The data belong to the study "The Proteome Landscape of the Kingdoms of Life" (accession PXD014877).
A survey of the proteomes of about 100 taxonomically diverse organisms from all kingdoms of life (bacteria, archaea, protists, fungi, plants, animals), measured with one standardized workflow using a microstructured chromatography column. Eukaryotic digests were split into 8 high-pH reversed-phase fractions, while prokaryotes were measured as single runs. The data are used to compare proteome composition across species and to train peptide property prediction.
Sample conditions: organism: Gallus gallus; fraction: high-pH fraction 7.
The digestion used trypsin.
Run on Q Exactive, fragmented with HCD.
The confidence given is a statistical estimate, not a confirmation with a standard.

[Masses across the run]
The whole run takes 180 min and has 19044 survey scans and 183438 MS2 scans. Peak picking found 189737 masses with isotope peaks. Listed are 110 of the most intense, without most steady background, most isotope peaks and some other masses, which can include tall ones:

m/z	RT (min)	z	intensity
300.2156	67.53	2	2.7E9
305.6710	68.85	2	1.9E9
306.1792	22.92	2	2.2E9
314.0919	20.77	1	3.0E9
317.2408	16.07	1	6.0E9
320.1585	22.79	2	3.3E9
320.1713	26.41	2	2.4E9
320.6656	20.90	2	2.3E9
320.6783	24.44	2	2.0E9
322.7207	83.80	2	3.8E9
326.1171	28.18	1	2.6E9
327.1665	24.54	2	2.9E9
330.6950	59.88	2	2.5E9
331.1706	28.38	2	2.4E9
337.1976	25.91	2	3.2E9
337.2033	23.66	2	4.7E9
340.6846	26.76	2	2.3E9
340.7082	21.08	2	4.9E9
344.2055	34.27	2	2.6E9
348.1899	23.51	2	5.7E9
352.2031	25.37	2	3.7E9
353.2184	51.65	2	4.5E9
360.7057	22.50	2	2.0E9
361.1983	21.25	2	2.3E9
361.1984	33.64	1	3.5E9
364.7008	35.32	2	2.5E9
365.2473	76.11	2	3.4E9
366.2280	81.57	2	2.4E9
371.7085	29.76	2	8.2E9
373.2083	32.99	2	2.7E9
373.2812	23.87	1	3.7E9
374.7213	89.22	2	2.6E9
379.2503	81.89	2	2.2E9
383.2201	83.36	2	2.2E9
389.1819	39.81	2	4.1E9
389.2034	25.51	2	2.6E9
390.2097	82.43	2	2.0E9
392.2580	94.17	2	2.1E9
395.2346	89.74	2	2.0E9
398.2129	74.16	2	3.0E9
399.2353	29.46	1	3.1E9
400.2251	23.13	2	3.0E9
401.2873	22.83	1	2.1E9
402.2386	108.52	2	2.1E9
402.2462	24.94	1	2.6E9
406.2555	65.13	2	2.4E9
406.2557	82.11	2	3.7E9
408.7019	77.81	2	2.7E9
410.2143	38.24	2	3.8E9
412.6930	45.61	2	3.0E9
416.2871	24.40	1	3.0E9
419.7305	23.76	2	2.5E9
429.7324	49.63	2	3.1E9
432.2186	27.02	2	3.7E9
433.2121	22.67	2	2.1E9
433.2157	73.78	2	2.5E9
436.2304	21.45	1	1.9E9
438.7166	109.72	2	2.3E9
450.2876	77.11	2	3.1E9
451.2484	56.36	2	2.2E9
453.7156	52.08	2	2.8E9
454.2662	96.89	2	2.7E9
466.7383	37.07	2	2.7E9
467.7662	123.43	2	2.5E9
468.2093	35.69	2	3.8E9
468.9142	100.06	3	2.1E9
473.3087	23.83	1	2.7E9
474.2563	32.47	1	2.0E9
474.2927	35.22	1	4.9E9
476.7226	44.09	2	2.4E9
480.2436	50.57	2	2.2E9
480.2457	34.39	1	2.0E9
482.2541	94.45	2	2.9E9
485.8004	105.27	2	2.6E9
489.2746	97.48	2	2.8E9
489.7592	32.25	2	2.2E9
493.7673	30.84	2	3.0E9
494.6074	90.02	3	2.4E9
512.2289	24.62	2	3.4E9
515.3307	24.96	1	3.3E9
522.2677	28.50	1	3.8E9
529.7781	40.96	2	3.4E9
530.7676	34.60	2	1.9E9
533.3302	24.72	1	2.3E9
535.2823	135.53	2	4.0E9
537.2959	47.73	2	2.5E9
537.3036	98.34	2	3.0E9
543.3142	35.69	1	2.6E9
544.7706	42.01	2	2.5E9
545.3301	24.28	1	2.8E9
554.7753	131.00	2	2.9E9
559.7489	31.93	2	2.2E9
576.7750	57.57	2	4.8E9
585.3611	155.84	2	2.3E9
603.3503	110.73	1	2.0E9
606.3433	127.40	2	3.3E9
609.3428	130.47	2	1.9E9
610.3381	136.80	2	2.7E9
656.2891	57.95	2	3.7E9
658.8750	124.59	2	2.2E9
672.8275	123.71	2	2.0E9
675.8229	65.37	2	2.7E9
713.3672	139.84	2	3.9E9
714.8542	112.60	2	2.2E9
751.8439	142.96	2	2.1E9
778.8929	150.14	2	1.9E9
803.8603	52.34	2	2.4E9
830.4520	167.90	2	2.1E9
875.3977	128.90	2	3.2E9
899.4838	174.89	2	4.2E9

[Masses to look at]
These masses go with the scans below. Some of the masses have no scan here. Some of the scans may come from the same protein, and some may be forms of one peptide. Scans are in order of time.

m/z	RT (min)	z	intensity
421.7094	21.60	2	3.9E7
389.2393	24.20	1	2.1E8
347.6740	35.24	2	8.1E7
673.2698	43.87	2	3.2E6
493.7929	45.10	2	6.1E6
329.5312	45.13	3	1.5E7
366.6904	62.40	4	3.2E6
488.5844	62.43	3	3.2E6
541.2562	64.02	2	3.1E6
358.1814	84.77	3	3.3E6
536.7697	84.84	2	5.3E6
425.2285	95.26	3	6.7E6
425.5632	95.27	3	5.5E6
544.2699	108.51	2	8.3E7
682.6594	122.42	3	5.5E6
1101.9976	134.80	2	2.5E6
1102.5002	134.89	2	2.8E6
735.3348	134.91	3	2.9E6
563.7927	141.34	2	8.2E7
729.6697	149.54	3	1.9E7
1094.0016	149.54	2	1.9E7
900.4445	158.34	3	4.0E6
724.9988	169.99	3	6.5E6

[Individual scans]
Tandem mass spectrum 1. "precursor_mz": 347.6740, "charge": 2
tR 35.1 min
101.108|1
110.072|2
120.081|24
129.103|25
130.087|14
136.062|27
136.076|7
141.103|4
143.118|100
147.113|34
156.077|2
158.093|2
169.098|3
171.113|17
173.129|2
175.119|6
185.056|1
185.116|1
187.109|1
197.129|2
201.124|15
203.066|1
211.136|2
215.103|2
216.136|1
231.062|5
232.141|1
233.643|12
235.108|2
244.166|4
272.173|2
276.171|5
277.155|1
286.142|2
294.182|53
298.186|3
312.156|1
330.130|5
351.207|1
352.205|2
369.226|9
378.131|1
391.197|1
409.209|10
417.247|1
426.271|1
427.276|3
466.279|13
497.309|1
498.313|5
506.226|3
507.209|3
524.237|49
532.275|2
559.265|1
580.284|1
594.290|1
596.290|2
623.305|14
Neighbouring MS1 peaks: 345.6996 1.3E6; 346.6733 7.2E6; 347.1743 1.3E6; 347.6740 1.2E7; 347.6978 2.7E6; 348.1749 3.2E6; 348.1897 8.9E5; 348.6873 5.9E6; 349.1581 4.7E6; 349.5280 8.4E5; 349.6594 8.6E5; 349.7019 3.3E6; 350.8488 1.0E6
Rank 1: VADYGAV
Match probability: 65%
Also possible: something else (35%)
Source protein: cathepsin X (CTSZ, A0A8V0YVB6), if the peptide is right
Ion assignments:
409.209: y4+
524.237: y5+
171.113: b2+
286.142: b3+
506.226: b5+
391.197: y4-H2O+
143.118: a2+
136.076: immonium Y

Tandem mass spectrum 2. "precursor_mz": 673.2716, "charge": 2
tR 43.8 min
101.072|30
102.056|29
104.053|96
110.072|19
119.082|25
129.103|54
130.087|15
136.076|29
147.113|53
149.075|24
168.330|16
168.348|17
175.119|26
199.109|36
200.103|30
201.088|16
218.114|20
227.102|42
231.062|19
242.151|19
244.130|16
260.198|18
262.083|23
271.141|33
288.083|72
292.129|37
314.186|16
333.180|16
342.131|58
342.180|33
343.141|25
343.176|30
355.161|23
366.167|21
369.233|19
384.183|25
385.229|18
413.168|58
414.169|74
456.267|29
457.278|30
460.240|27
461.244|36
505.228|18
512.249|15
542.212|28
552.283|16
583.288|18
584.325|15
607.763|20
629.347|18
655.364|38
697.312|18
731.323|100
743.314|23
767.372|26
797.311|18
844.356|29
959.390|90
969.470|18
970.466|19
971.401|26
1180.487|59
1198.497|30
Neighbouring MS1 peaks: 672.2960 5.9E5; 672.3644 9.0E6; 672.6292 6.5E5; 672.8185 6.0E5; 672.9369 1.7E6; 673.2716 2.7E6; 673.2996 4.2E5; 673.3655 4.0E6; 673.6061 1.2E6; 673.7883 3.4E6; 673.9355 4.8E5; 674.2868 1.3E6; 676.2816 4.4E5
Rank 1: DDGVDTC[Carbamidomethyl]ASYSR
Match probability: 99%
Source protein: Protein Spindly (SPDL1, A0A8V0Y6K7)
Ion assignments:
175.119: y1+
512.249: y4+
583.288: y5+
743.314: y6+
844.356: y7+
959.390: y8+
231.062: b2+
288.083: b3+
414.169: y7-NH3++
136.076: immonium Y

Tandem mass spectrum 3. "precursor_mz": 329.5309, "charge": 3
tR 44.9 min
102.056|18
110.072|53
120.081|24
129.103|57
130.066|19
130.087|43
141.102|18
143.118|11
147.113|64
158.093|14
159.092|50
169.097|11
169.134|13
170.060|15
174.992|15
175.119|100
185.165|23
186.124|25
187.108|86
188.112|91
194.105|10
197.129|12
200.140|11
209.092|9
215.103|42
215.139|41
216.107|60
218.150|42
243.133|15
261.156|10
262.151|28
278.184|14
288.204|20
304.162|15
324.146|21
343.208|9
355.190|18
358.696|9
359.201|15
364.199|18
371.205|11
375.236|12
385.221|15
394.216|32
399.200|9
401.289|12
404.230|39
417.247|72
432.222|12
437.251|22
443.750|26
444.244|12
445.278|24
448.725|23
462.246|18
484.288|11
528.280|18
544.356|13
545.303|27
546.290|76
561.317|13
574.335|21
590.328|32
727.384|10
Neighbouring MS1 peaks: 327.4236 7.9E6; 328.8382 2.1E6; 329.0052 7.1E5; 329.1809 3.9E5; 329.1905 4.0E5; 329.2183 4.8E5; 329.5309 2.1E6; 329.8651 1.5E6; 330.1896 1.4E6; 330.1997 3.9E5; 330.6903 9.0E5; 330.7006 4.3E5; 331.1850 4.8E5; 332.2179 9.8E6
Rank 1: LNK[Carbamidomethyl]AVWAK
Match probability: 70%
Also possible: something else (30%)
Source protein: Large ribosomal subunit protein eL31 (RPL31, P62899, Homo sapiens), if the peptide is right
Ion assignments:
147.113: y1+
218.150: y2+
404.230: y3+
574.335: y5+
437.251: y7++
484.288: b4+
385.221: b6++
129.103: y1-H2O+
130.087: y1-NH3+
194.105: y3-NH3++
200.140: a2+
159.092: immonium W

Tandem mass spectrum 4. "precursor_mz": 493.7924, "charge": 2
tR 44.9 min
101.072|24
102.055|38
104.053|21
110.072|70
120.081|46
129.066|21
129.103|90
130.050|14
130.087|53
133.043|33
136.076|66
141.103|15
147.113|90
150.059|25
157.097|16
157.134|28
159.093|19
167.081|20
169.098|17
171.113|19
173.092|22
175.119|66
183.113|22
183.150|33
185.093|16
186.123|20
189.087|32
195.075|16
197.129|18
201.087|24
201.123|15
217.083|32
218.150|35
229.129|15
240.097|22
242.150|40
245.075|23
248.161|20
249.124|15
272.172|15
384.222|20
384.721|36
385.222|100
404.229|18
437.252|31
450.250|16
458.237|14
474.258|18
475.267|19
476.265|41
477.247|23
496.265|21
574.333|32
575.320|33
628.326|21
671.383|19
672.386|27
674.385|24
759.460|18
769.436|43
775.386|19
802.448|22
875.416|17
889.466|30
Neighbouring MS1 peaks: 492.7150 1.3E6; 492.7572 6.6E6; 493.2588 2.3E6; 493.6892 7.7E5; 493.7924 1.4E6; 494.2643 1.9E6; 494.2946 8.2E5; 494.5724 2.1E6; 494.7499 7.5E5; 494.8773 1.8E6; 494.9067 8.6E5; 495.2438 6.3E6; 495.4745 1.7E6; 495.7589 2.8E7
Rank 1: LNK[Carbamidomethyl]AVWAK
Match probability: 85%
Also possible: something else (15%)
Source protein: Large ribosomal subunit protein eL31 (RPL31, P62899, Homo sapiens)
Ion assignments:
147.113: y1+
218.150: y2+
404.229: y3+
574.333: y5+
759.460: y6+
437.252: y7++
769.436: b6+
385.222: b6++
129.103: y1-H2O+
130.087: y1-NH3+
201.123: y2-NH3+
159.093: immonium W

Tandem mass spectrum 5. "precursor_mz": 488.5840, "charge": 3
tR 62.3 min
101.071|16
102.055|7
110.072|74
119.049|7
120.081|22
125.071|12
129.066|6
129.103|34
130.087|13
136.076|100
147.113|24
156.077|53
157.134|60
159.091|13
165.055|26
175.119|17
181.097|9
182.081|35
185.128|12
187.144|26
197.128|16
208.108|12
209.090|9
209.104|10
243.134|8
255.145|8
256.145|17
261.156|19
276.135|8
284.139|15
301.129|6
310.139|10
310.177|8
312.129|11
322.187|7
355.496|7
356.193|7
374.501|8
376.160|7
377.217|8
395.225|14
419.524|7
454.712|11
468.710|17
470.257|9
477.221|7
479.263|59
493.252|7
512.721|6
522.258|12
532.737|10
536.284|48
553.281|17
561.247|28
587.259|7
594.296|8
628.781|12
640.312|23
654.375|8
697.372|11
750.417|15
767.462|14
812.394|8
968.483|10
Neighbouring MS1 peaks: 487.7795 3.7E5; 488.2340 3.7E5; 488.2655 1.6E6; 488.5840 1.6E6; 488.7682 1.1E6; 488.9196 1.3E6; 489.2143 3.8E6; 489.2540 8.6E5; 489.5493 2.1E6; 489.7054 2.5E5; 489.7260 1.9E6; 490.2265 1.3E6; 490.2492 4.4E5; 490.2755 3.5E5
Rank 1: ALSSHFQVTHTVH
Match probability: 98%
Source protein: Translocase of outer mitochondrial membrane 40 like (TOMM40L, A0A8V1A9F4)
Ion assignments:
156.077: y1+
255.145: y2+
356.193: y3+
493.252: y4+
594.296: y5+
553.281: y9++
640.312: y11++
185.128: b2+
157.134: a2+
312.129: internal SSH
101.071: immonium Q
110.072: immonium H
120.081: immonium F

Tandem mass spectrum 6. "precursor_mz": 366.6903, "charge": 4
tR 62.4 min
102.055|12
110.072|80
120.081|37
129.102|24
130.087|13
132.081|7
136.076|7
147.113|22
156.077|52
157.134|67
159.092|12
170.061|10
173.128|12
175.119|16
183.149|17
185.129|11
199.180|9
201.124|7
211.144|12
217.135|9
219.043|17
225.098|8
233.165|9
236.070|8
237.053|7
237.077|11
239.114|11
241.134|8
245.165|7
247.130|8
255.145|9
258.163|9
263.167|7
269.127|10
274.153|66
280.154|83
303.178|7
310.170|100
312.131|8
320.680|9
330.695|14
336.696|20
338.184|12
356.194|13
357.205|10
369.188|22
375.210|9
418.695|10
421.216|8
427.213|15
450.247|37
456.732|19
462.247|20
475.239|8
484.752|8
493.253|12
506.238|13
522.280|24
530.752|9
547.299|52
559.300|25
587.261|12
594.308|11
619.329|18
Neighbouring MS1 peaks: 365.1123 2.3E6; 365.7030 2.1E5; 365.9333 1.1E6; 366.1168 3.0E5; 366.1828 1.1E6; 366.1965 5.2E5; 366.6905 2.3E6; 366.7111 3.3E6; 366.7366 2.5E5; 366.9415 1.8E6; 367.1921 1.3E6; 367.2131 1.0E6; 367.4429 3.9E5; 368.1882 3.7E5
The same neutral mass as scan 5, at another charge and at about the same time. The peaks in common include that scan's b2+, y1+, y2+, y3+, y4+ and y5+.
Rank 1: ALSSHFQVTHTVH
Match probability: 99%
Source protein: Translocase of outer mitochondrial membrane 40 like (TOMM40L, A0A8V1A9F4)
Ion assignments:
156.077: y1+
255.145: y2+
356.194: y3+
493.253: y4+
247.130: y4++
594.308: y5+
484.752: y8++
369.188: y9+++
427.213: y11+++
185.129: b2+
338.184: y3-H2O+
475.239: y4-H2O+
157.134: a2+
312.131: internal SSH
110.072: immonium H
120.081: immonium F

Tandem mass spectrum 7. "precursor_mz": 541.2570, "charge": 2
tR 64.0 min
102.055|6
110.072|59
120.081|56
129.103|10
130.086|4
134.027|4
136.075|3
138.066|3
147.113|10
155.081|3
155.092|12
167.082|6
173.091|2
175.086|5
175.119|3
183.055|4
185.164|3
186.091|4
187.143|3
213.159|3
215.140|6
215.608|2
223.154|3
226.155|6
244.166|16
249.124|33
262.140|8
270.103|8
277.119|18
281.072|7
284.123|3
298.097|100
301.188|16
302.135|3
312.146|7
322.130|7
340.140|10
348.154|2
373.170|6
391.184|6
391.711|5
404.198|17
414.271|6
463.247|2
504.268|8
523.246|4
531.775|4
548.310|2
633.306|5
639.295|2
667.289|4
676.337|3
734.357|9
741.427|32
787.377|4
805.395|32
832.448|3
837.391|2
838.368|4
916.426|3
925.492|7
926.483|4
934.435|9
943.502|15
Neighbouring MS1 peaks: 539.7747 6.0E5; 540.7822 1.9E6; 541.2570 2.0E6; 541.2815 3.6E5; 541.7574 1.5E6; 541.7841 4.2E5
Rank 1: FEATEIEDK
Match probability: 99%
Source protein: Protein Spindly (SPDL1, A0A8V0Y6K7)
Ion assignments:
147.113: y1+
262.140: y2+
391.184: y3+
504.268: y4+
633.306: y5+
734.357: y6+
805.395: y7+
934.435: y8+
277.119: b2+
348.154: b3+
129.103: y1-H2O+
130.086: y1-NH3+
373.170: y3-H2O+
787.377: y7-H2O+
916.426: y8-H2O+
249.124: a2+
284.123: internal EAT-H2O
302.135: internal EAT
102.055: immonium E
120.081: immonium F

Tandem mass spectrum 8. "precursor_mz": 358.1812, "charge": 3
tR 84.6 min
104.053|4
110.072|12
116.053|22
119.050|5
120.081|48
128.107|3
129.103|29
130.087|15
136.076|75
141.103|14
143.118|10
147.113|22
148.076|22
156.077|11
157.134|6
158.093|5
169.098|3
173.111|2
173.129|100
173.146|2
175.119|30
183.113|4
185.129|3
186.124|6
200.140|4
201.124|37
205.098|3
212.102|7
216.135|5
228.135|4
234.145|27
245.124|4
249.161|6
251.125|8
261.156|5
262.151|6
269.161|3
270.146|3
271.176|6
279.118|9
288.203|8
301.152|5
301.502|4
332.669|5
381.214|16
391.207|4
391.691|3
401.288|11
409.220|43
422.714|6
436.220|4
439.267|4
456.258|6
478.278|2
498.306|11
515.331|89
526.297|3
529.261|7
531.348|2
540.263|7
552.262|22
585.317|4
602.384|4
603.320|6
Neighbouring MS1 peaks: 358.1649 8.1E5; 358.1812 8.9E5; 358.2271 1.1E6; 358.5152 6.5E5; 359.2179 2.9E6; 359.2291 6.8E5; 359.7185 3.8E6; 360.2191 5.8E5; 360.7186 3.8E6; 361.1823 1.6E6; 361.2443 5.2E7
Rank 1: DLK[Carbamidomethyl]DYFSK
Match probability: 70%
Also possible: something else (30%)
Source protein: Heterogeneous nuclear ribonucleoprotein A/B (hnrnpaba, Q6NYU8, Danio rerio), if the peptide is right
Ion assignments:
147.113: y1+
234.145: y2+
381.214: y3+
422.714: y6++
529.261: b4+
129.103: y1-H2O+
130.087: y1-NH3+
216.135: y2-H2O+
201.124: a2+
120.081: immonium F
136.076: immonium Y

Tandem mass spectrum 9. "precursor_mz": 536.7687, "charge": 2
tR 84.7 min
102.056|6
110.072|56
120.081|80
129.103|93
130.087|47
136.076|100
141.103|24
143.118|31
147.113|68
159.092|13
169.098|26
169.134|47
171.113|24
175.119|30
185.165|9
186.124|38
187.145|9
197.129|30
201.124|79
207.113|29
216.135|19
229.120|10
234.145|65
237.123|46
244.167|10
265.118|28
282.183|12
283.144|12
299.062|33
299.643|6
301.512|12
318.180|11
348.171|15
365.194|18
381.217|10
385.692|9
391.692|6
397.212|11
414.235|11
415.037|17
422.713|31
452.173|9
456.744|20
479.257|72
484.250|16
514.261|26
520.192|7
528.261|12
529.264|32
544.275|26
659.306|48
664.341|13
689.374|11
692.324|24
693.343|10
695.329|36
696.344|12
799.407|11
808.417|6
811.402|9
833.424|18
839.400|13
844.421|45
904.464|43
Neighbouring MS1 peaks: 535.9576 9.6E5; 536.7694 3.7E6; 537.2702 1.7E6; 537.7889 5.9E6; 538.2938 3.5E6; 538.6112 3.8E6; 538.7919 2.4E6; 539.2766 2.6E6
Rank 1: DLK[Carbamidomethyl]DYFSK
Match probability: 90%
Source protein: Heterogeneous nuclear ribonucleoprotein A/B (hnrnpaba, Q6NYU8, Danio rerio)
Ion assignments:
147.113: y1+
234.145: y2+
381.217: y3+
544.275: y4+
659.306: y5+
844.421: y6+
422.713: y6++
479.257: y7++
229.120: b2+
414.235: b3+
529.264: b4+
692.324: b5+
839.400: b6+
129.103: y1-H2O+
130.087: y1-NH3+
216.135: y2-H2O+
397.212: b3-NH3+
201.124: a2+
811.402: a6+
528.261: prec-NH3++
120.081: immonium F
136.076: immonium Y

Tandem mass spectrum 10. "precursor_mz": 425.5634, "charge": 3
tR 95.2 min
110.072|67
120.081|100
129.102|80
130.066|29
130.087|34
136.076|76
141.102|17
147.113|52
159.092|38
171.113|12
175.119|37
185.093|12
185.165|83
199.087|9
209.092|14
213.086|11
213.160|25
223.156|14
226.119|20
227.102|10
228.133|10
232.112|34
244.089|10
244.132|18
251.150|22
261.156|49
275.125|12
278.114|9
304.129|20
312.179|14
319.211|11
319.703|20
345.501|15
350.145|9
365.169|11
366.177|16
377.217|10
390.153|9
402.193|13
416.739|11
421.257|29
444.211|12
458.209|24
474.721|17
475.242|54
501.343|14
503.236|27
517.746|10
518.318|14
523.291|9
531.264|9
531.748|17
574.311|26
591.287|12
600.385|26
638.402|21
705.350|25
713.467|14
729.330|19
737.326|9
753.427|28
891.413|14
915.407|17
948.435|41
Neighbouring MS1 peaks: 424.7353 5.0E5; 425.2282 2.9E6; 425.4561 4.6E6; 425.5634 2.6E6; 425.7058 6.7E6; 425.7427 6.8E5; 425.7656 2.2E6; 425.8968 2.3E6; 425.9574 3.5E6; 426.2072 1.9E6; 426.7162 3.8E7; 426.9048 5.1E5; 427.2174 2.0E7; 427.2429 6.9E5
Rank 1: LVLGGEMVYHR isolated at M+1
Match probability: 99%
Source protein: Translocase of outer mitochondrial membrane 40 like (TOMM40L, A0A8V1A9F4)
Ion assignments:
175.119: y1+
312.179: y2+
475.242: y3+
574.311: y4+
705.350: y5+
891.413: y7+
948.435: y8+
474.721: y8++
531.264: y9++
213.160: b2+
185.165: a2+
228.133: internal LGG
110.072: immonium H
136.076: immonium Y

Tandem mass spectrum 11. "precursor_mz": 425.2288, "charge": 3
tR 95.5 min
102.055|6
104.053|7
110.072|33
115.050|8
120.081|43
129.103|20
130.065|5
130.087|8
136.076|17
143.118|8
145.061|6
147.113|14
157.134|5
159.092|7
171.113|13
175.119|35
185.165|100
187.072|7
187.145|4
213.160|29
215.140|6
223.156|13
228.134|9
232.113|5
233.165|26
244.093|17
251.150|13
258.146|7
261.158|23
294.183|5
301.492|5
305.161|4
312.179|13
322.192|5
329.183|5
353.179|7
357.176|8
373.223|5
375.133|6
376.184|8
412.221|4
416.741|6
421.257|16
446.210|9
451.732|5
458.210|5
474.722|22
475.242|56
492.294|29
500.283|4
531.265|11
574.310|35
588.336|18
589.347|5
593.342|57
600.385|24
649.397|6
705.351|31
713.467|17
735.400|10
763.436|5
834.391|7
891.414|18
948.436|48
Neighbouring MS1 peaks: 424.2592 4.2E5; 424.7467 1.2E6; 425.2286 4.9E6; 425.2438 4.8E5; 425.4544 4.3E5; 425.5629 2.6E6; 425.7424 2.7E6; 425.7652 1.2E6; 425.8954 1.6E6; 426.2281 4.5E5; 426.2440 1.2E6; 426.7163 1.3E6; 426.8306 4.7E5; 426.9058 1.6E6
Rank 1: LVLGGEMVYHR
Match probability: 99%
Source protein: Translocase of outer mitochondrial membrane 40 like (TOMM40L, A0A8V1A9F4)
Ion assignments:
175.119: y1+
312.179: y2+
475.242: y3+
574.310: y4+
705.351: y5+
353.179: y5++
834.391: y6+
891.414: y7+
446.210: y7++
948.436: y8+
474.722: y8++
531.265: y9++
213.160: b2+
458.210: y3-NH3+
185.165: a2+
115.050: internal GG
143.118: internal LG-CO
171.113: internal LG
187.072: internal GE
228.134: internal LGG
244.093: internal GGE
357.176: internal LGGE
375.133: internal GGEM
102.055: immonium E
104.053: immonium M
110.072: immonium H
136.076: immonium Y

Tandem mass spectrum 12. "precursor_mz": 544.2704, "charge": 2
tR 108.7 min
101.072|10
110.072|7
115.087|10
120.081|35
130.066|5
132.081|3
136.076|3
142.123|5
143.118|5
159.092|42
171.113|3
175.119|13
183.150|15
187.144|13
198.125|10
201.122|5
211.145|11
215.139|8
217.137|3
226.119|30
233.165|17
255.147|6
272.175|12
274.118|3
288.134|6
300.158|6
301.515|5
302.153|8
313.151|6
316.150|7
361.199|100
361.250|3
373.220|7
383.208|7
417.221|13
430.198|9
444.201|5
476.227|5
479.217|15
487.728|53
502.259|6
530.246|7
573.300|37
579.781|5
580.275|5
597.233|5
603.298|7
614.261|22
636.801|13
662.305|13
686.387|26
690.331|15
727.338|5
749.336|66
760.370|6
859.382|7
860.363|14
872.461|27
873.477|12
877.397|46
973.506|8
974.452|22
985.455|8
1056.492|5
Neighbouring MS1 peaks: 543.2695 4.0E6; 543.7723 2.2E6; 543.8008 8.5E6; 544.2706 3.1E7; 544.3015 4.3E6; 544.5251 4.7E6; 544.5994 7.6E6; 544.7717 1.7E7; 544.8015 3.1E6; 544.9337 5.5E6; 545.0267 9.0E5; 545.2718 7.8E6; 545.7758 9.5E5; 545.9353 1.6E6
Rank 1: LPQSWDWR
Match probability: 99%
Source protein: cathepsin X (CTSZ, A0A8V0YVB6)
Ion assignments:
175.119: y1+
361.199: y2+
476.227: y3+
662.305: y4+
749.336: y5+
877.397: y6+
974.452: y7+
487.728: y7++
211.145: b2+
727.338: b6+
859.382: y6-H2O+
860.363: y6-NH3+
430.198: y6-H2O++
479.217: y7-NH3++
183.150: a2+
198.125: internal PQ-CO
226.119: internal PQ
274.118: internal SW
313.151: internal PQS
614.261: internal PQSWD
101.072: immonium Q
159.092: immonium W

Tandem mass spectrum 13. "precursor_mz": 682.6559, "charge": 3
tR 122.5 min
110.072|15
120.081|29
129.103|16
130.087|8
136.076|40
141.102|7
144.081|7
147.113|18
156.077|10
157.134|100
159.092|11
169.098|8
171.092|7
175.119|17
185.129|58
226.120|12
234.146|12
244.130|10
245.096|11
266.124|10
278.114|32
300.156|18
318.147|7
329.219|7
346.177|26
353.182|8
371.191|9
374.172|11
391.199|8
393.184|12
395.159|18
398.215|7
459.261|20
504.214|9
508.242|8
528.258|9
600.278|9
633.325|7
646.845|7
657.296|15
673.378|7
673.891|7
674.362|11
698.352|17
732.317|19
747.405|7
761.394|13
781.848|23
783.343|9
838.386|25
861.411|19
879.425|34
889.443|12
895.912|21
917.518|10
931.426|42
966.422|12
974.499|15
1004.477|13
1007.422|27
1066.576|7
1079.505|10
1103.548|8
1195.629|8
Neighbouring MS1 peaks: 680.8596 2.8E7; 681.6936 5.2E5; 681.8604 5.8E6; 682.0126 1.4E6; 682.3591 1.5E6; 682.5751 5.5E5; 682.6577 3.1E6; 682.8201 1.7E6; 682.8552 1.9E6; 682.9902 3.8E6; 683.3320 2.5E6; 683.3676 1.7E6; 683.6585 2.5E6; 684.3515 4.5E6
Rank 1: none found

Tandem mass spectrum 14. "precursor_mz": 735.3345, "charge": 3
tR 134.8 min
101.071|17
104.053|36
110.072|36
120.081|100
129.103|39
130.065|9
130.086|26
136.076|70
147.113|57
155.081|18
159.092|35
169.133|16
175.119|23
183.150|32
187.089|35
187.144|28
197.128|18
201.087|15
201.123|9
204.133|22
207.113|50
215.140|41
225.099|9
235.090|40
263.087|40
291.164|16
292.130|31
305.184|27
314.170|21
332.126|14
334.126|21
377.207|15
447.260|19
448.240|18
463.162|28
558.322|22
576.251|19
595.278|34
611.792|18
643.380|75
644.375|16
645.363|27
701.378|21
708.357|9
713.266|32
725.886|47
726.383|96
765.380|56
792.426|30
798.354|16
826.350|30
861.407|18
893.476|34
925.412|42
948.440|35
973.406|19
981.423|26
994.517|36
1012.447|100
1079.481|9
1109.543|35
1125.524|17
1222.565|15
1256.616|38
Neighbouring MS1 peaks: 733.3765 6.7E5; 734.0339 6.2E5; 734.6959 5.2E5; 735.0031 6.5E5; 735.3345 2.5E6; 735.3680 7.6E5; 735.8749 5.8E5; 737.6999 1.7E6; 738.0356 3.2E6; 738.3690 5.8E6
Rank 1: MMAEIYANGPISC[Carbamidomethyl]GIM[Oxidation]ATEK isolated at M+1
Match probability: 98%
Source protein: cathepsin X (CTSZ, A0A8V0YVB6)
Ion assignments:
147.113: y1+
377.207: y3+
448.240: y4+
595.278: y5+
708.357: y6+
765.380: y7+
925.412: y8+
1012.447: y9+
1125.524: y10+
1222.565: y11+
611.792: y11++
263.087: b2+
334.126: b3+
463.162: b4+
576.251: b5+
981.423: b9+
129.103: y1-H2O+
130.086: y1-NH3+
701.378: y7-CH4SO+
948.440: y9-CH4SO+
235.090: a2+
314.170: internal AEI
332.126: internal MAE
104.053: immonium M
136.076: immonium Y

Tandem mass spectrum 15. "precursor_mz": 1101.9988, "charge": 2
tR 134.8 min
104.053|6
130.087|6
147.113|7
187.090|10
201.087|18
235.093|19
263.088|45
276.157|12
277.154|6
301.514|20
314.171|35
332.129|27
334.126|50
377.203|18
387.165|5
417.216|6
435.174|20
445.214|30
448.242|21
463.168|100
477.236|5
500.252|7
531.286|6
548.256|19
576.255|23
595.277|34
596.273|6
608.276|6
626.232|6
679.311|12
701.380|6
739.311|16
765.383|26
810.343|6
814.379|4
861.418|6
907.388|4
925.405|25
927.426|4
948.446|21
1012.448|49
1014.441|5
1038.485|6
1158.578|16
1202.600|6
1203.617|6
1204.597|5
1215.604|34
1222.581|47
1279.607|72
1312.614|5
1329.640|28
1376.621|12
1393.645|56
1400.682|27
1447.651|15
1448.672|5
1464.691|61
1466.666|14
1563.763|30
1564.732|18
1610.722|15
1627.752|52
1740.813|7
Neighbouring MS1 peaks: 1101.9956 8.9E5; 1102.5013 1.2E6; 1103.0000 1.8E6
Rank 1: MMAEIYANGPISC[Carbamidomethyl]GIM[Oxidation]ATEK
Match probability: 99%
Source protein: cathepsin X (CTSZ, A0A8V0YVB6)
Ion assignments:
147.113: y1+
276.157: y2+
377.203: y3+
448.242: y4+
595.277: y5+
765.383: y7+
925.405: y8+
1012.448: y9+
1222.581: y11+
1279.607: y12+
1393.645: y13+
1464.691: y14+
1627.752: y15+
814.379: y15++
263.088: b2+
334.126: b3+
463.168: b4+
576.255: b5+
739.311: b6+
130.087: y1-NH3+
701.380: y7-CH4SO+
861.418: y8-CH4SO+
948.446: y9-CH4SO+
1158.578: y11-CH4SO+
1215.604: y12-CH4SO+
1376.621: y13-NH3+
1400.682: y14-CH4SO+
1447.651: y14-NH3+
1610.722: y15-NH3+
235.093: a2+
435.174: a4+
548.256: a5+
201.087: internal AE
277.154: internal IY
314.171: internal AEI
332.129: internal MAE
445.214: internal MAEI
477.236: internal AEIY
104.053: immonium M

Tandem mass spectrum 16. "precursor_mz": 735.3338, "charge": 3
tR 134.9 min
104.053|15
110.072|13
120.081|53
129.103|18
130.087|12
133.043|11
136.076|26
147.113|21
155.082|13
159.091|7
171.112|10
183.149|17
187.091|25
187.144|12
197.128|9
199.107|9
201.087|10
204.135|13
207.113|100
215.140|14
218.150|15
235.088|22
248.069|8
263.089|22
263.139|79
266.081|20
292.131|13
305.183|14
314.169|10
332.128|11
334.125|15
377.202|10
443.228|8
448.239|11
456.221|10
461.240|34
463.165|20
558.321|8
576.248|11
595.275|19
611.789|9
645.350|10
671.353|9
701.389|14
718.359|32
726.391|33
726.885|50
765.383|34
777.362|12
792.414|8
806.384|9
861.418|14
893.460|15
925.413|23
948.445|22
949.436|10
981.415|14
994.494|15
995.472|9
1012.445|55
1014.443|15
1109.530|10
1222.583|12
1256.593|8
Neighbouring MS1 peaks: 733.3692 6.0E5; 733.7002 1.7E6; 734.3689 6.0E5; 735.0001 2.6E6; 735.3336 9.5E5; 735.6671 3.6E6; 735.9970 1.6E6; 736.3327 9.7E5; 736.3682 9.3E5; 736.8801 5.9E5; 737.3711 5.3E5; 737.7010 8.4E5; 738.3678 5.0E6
Rank 1: MMAEIYANGPISC[Carbamidomethyl]GIM[Oxidation]ATEK isolated at M+1
Match probability: 95%
Source protein: cathepsin X (CTSZ, A0A8V0YVB6)
Ion assignments:
147.113: y1+
377.202: y3+
448.239: y4+
595.275: y5+
765.383: y7+
925.413: y8+
1012.445: y9+
1222.583: y11+
611.789: y11++
263.089: b2+
334.125: b3+
463.165: b4+
576.248: b5+
981.415: b9+
129.103: y1-H2O+
130.087: y1-NH3+
861.418: y8-CH4SO+
948.445: y9-CH4SO+
314.169: internal AEI
332.128: internal MAE
104.053: immonium M
133.043: immonium C(cam)
136.076: immonium Y

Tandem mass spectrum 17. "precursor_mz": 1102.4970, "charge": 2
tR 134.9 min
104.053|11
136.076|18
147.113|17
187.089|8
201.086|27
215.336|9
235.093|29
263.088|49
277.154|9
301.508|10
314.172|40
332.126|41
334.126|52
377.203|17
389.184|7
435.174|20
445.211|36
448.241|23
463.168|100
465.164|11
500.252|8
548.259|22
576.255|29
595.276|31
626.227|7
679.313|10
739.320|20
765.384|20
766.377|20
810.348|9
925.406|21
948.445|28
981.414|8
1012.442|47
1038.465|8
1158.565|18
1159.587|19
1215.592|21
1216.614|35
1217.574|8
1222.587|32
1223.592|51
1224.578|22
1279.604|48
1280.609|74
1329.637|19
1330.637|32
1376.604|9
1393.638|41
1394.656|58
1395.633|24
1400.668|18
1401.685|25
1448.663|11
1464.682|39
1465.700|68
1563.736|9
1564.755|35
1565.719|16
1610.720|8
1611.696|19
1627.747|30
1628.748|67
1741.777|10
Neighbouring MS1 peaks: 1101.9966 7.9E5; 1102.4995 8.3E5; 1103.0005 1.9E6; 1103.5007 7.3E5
Rank 1: MMAEIYANGPISC[Carbamidomethyl]GIM[Oxidation]ATEK isolated at M+1
Match probability: 99%
Source protein: cathepsin X (CTSZ, A0A8V0YVB6)
Ion assignments:
147.113: y1+
377.203: y3+
448.241: y4+
595.276: y5+
765.384: y7+
925.406: y8+
1012.442: y9+
1222.587: y11+
1279.604: y12+
1393.638: y13+
1464.682: y14+
1627.747: y15+
263.088: b2+
334.126: b3+
463.168: b4+
576.255: b5+
739.320: b6+
810.348: b7+
981.414: b9+
948.445: y9-CH4SO+
1376.604: y13-NH3+
1610.720: y15-NH3+
235.093: a2+
435.174: a4+
548.259: a5+
201.086: internal AE
277.154: internal IY
314.172: internal AEI
332.126: internal MAE
389.184: internal GIM[Oxidation]A
445.211: internal MAEI
104.053: immonium M
136.076: immonium Y
1223.592: y11+ iso1
1280.609: y12+ iso1
1628.748: y15+ iso1

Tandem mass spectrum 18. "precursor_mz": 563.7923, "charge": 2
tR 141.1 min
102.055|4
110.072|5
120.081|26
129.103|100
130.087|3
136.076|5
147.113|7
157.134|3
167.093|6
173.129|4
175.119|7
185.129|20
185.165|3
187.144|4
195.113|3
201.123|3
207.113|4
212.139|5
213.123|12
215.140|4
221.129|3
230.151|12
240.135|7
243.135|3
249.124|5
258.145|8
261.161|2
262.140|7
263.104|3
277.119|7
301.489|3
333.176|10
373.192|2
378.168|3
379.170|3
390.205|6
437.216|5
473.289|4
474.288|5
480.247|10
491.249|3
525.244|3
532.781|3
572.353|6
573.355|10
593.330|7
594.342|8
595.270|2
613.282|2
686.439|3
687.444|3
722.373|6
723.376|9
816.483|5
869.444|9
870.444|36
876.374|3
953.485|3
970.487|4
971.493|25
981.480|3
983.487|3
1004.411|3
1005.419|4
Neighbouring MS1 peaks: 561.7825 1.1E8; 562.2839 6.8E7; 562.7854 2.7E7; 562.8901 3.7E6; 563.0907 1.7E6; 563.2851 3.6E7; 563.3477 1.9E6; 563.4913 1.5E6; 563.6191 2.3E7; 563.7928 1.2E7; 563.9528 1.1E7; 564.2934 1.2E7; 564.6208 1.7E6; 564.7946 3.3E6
Rank 1: KEFEDAFLK
Match probability: 65%
Also possible: something else (35%)
Source protein: PAT complex subunit CCDC47 (ccdc-47, Q23382, Caenorhabditis elegans), if the peptide is right
Ion assignments:
147.113: y1+
593.330: y5+
722.373: y6+
869.444: y7+
258.145: b2+
129.103: y1-H2O+
130.087: y1-NH3+
240.135: b2-H2O+
230.151: a2+
102.055: immonium E
120.081: immonium F

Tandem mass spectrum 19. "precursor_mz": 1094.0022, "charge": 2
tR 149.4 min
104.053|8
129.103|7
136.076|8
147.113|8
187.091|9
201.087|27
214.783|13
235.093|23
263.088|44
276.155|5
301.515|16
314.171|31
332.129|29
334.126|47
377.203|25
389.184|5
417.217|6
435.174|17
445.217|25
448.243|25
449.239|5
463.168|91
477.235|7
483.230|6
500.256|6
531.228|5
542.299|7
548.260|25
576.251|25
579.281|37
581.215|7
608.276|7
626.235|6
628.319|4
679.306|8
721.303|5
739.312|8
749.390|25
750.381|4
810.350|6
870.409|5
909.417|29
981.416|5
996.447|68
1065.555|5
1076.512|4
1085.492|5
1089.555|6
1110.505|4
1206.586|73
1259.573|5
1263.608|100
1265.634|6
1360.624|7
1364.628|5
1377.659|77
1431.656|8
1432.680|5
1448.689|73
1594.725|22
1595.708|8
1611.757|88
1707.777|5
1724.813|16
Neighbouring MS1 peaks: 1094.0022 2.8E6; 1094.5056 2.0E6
Compared with scan 15, this peptide measures about 15.99 Da lighter. Shared peaks include scan 15's b3+, b4+, b5+, b6+, y1+, y2+, y3+ and y4+. Shifted by that mass: scan 15's y5+ to 579.281, y7+ to 749.390, y8+ to 909.417, y9+ to 996.447, y11+ to 1206.586.
Rank 1: MMAEIYANGPISC[Carbamidomethyl]GIMATEK
Match probability: 99%
Source protein: cathepsin X (CTSZ, A0A8V0YVB6)
Ion assignments:
147.113: y1+
276.155: y2+
377.203: y3+
448.243: y4+
579.281: y5+
749.390: y7+
909.417: y8+
996.447: y9+
1206.586: y11+
1263.608: y12+
1377.659: y13+
1448.689: y14+
1611.757: y15+
263.088: b2+
334.126: b3+
463.168: b4+
576.251: b5+
739.312: b6+
810.350: b7+
981.416: b9+
129.103: y1-H2O+
1360.624: y13-NH3+
1431.656: y14-NH3+
1594.725: y15-NH3+
721.303: b6-H2O+
235.093: a2+
435.174: a4+
548.260: a5+
1085.492: prec-NH3++
201.087: internal AE
314.171: internal AEI
332.129: internal MAE
417.217: internal IMAT
477.235: internal AEIY
104.053: immonium M
136.076: immonium Y

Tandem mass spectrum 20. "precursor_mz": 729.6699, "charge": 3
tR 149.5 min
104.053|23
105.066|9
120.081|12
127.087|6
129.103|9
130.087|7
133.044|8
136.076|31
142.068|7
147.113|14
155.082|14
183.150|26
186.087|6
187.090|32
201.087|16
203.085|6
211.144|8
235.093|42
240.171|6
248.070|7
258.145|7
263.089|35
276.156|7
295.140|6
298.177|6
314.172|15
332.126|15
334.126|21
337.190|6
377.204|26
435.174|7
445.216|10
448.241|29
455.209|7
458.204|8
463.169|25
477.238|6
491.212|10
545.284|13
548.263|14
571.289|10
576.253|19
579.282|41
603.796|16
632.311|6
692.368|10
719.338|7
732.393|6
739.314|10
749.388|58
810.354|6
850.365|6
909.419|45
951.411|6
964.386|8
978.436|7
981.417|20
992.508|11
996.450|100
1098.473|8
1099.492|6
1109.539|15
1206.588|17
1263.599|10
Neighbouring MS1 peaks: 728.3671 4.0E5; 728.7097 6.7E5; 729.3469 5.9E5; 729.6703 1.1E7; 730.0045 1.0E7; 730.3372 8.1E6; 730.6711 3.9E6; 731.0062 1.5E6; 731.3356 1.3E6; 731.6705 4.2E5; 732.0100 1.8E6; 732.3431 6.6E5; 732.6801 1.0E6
The same neutral mass as scan 19, in a different charge state and at about the same time. Recurring here: that scan's y3+, y4+, y5+, y7+, y8+, y9+, y11+ and y12+.
Rank 1: MMAEIYANGPISC[Carbamidomethyl]GIMATEK
Match probability: 99%
Source protein: cathepsin X (CTSZ, A0A8V0YVB6)
Ion assignments:
147.113: y1+
276.156: y2+
377.204: y3+
448.241: y4+
579.282: y5+
692.368: y6+
749.388: y7+
909.419: y8+
455.209: y8++
996.450: y9+
1109.539: y10+
1206.588: y11+
603.796: y11++
1263.599: y12+
632.311: y12++
263.089: b2+
334.126: b3+
463.169: b4+
576.253: b5+
739.314: b6+
810.354: b7+
981.417: b9+
129.103: y1-H2O+
130.087: y1-NH3+
258.145: y2-H2O+
978.436: y9-H2O+
964.386: b9-NH3+
235.093: a2+
435.174: a4+
127.087: internal GP-CO
155.082: internal GP
183.150: internal PI-CO
186.087: internal AN
201.087: internal AE
203.085: internal MA
211.144: internal PI
248.070: internal SC[Carbamidomethyl]
298.177: internal PIS
314.172: internal AEI
332.126: internal MAE
458.204: internal PISC[Carbamidomethyl]
477.238: internal AEIY
104.053: immonium M
133.044: immonium C(cam)
136.076: immonium Y

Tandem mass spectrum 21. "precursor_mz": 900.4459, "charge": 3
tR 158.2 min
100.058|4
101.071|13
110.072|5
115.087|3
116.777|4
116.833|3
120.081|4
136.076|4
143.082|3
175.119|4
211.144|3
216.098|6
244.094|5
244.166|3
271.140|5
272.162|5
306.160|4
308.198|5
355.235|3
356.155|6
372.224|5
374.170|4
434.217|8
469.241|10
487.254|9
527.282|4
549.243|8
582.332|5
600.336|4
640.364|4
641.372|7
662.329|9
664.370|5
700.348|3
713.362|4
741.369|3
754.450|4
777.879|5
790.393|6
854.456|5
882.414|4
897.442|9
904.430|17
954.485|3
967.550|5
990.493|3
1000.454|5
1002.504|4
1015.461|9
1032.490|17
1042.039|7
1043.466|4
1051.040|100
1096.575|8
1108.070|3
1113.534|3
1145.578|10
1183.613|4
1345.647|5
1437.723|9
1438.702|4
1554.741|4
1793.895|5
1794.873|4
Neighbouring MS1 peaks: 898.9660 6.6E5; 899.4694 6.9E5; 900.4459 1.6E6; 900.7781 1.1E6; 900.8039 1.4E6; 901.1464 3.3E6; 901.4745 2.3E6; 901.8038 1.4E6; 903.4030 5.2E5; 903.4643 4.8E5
Rank 1: AAQYGLHLLESQNEIQNQLDQMR
Match probability: 99%
Source protein: Protein Spindly (SPDL1, A0A8V0Y6K7)
Ion assignments:
175.119: y1+
306.160: y2+
434.217: y3+
549.243: y4+
662.329: y5+
790.393: y6+
904.430: y7+
1032.490: y8+
1145.578: y9+
143.082: b2+
271.140: b3+
741.369: b7+
854.456: b8+
967.550: b9+
1096.575: b10+
1183.613: b11+
713.362: b13++
1554.741: b14+
777.879: b14++
1015.461: y8-NH3+
115.087: a2+
101.071: immonium Q
110.072: immonium H
136.076: immonium Y

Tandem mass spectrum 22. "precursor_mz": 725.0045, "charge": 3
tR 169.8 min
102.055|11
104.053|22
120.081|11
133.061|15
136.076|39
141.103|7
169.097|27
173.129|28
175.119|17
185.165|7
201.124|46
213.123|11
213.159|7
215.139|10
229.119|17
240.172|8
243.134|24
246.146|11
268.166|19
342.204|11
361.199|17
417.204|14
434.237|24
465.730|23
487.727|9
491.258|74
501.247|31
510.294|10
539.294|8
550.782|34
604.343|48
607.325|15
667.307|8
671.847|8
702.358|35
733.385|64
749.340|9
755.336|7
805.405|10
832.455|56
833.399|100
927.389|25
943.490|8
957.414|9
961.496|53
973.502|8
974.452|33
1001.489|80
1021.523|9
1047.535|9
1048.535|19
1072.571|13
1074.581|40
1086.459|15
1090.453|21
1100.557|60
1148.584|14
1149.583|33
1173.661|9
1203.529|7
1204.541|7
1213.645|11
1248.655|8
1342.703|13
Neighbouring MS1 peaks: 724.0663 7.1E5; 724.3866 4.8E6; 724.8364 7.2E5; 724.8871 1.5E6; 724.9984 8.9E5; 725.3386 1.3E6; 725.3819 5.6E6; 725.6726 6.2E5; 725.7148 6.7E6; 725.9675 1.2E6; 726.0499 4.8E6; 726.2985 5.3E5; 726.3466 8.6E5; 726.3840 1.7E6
Compared with scan 12, this peptide measures about 1085.47 Da heavier. Shared peaks include that scan's y1+, y2+, y5+, y7+ and y7++.
Rank 1: PHEYLDMAELPQSWDWR
Match probability: 70%
Also possible: something else (30%)
Source protein: cathepsin X (CTSZ, A0A8V0YVB6), if the peptide is right
Ion assignments:
175.119: y1+
361.199: y2+
749.340: y5+
974.452: y7+
487.727: y7++
755.336: b6+
957.414: b8+
1086.459: b9+
102.055: immonium E
104.053: immonium M
136.076: immonium Y

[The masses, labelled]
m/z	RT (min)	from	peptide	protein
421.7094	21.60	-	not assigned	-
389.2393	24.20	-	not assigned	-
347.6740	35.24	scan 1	VADYGAV (uncertain)	CTSZ, if the peptide is right
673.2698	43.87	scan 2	DDGVDTC[Carbamidomethyl]ASYSR	SPDL1
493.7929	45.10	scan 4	LNK[Carbamidomethyl]AVWAK	RPL31
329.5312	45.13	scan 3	LNK[Carbamidomethyl]AVWAK (uncertain)	RPL31, if the peptide is right
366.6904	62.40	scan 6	ALSSHFQVTHTVH	TOMM40L
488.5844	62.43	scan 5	ALSSHFQVTHTVH	TOMM40L
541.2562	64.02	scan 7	FEATEIEDK	SPDL1
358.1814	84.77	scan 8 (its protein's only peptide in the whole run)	DLK[Carbamidomethyl]DYFSK (uncertain)	hnrnpaba, if the peptide is right (rests on one peptide)
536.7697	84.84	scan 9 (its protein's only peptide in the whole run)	DLK[Carbamidomethyl]DYFSK	hnrnpaba (rests on one peptide)
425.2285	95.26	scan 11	LVLGGEMVYHR	TOMM40L
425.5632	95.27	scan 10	LVLGGEMVYHR isolated at M+1	TOMM40L
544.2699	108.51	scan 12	LPQSWDWR	CTSZ
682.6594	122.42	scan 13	not assigned	-
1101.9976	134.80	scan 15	MMAEIYANGPISC[Carbamidomethyl]GIM[Oxidation]ATEK	CTSZ
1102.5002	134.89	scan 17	MMAEIYANGPISC[Carbamidomethyl]GIM[Oxidation]ATEK isolated at M+1	CTSZ
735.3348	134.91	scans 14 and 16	MMAEIYANGPISC[Carbamidomethyl]GIM[Oxidation]ATEK isolated at M+1	CTSZ
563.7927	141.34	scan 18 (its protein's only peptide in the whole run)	KEFEDAFLK (uncertain)	ccdc-47, if the peptide is right (rests on one peptide)
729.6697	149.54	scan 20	MMAEIYANGPISC[Carbamidomethyl]GIMATEK	CTSZ
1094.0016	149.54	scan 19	MMAEIYANGPISC[Carbamidomethyl]GIMATEK	CTSZ
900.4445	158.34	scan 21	AAQYGLHLLESQNEIQNQLDQMR	SPDL1
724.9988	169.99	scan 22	PHEYLDMAELPQSWDWR (uncertain)	CTSZ, if the peptide is right

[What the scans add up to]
- Scans 2, 7 and 21: 3 peptides of Protein Spindly (SPDL1, A0A8V0Y6K7). These scans cover residues 23-45, 555-566 and 585-593 of its 627 residues.
- Scans 5, 6, 10 and 11: 2 peptides of Translocase of outer mitochondrial membrane 40 like (TOMM40L, A0A8V1A9F4). These scans cover residues 50-62 and 171-181 of its 315 residues.
- Scans 12, 14, 15, 16, 17, 19 and 20: 2 peptides of cathepsin X (CTSZ, A0A8V0YVB6). These scans cover residues 63-70 and 180-199 of its 282 residues. Scans 1 and 22 may belong here too.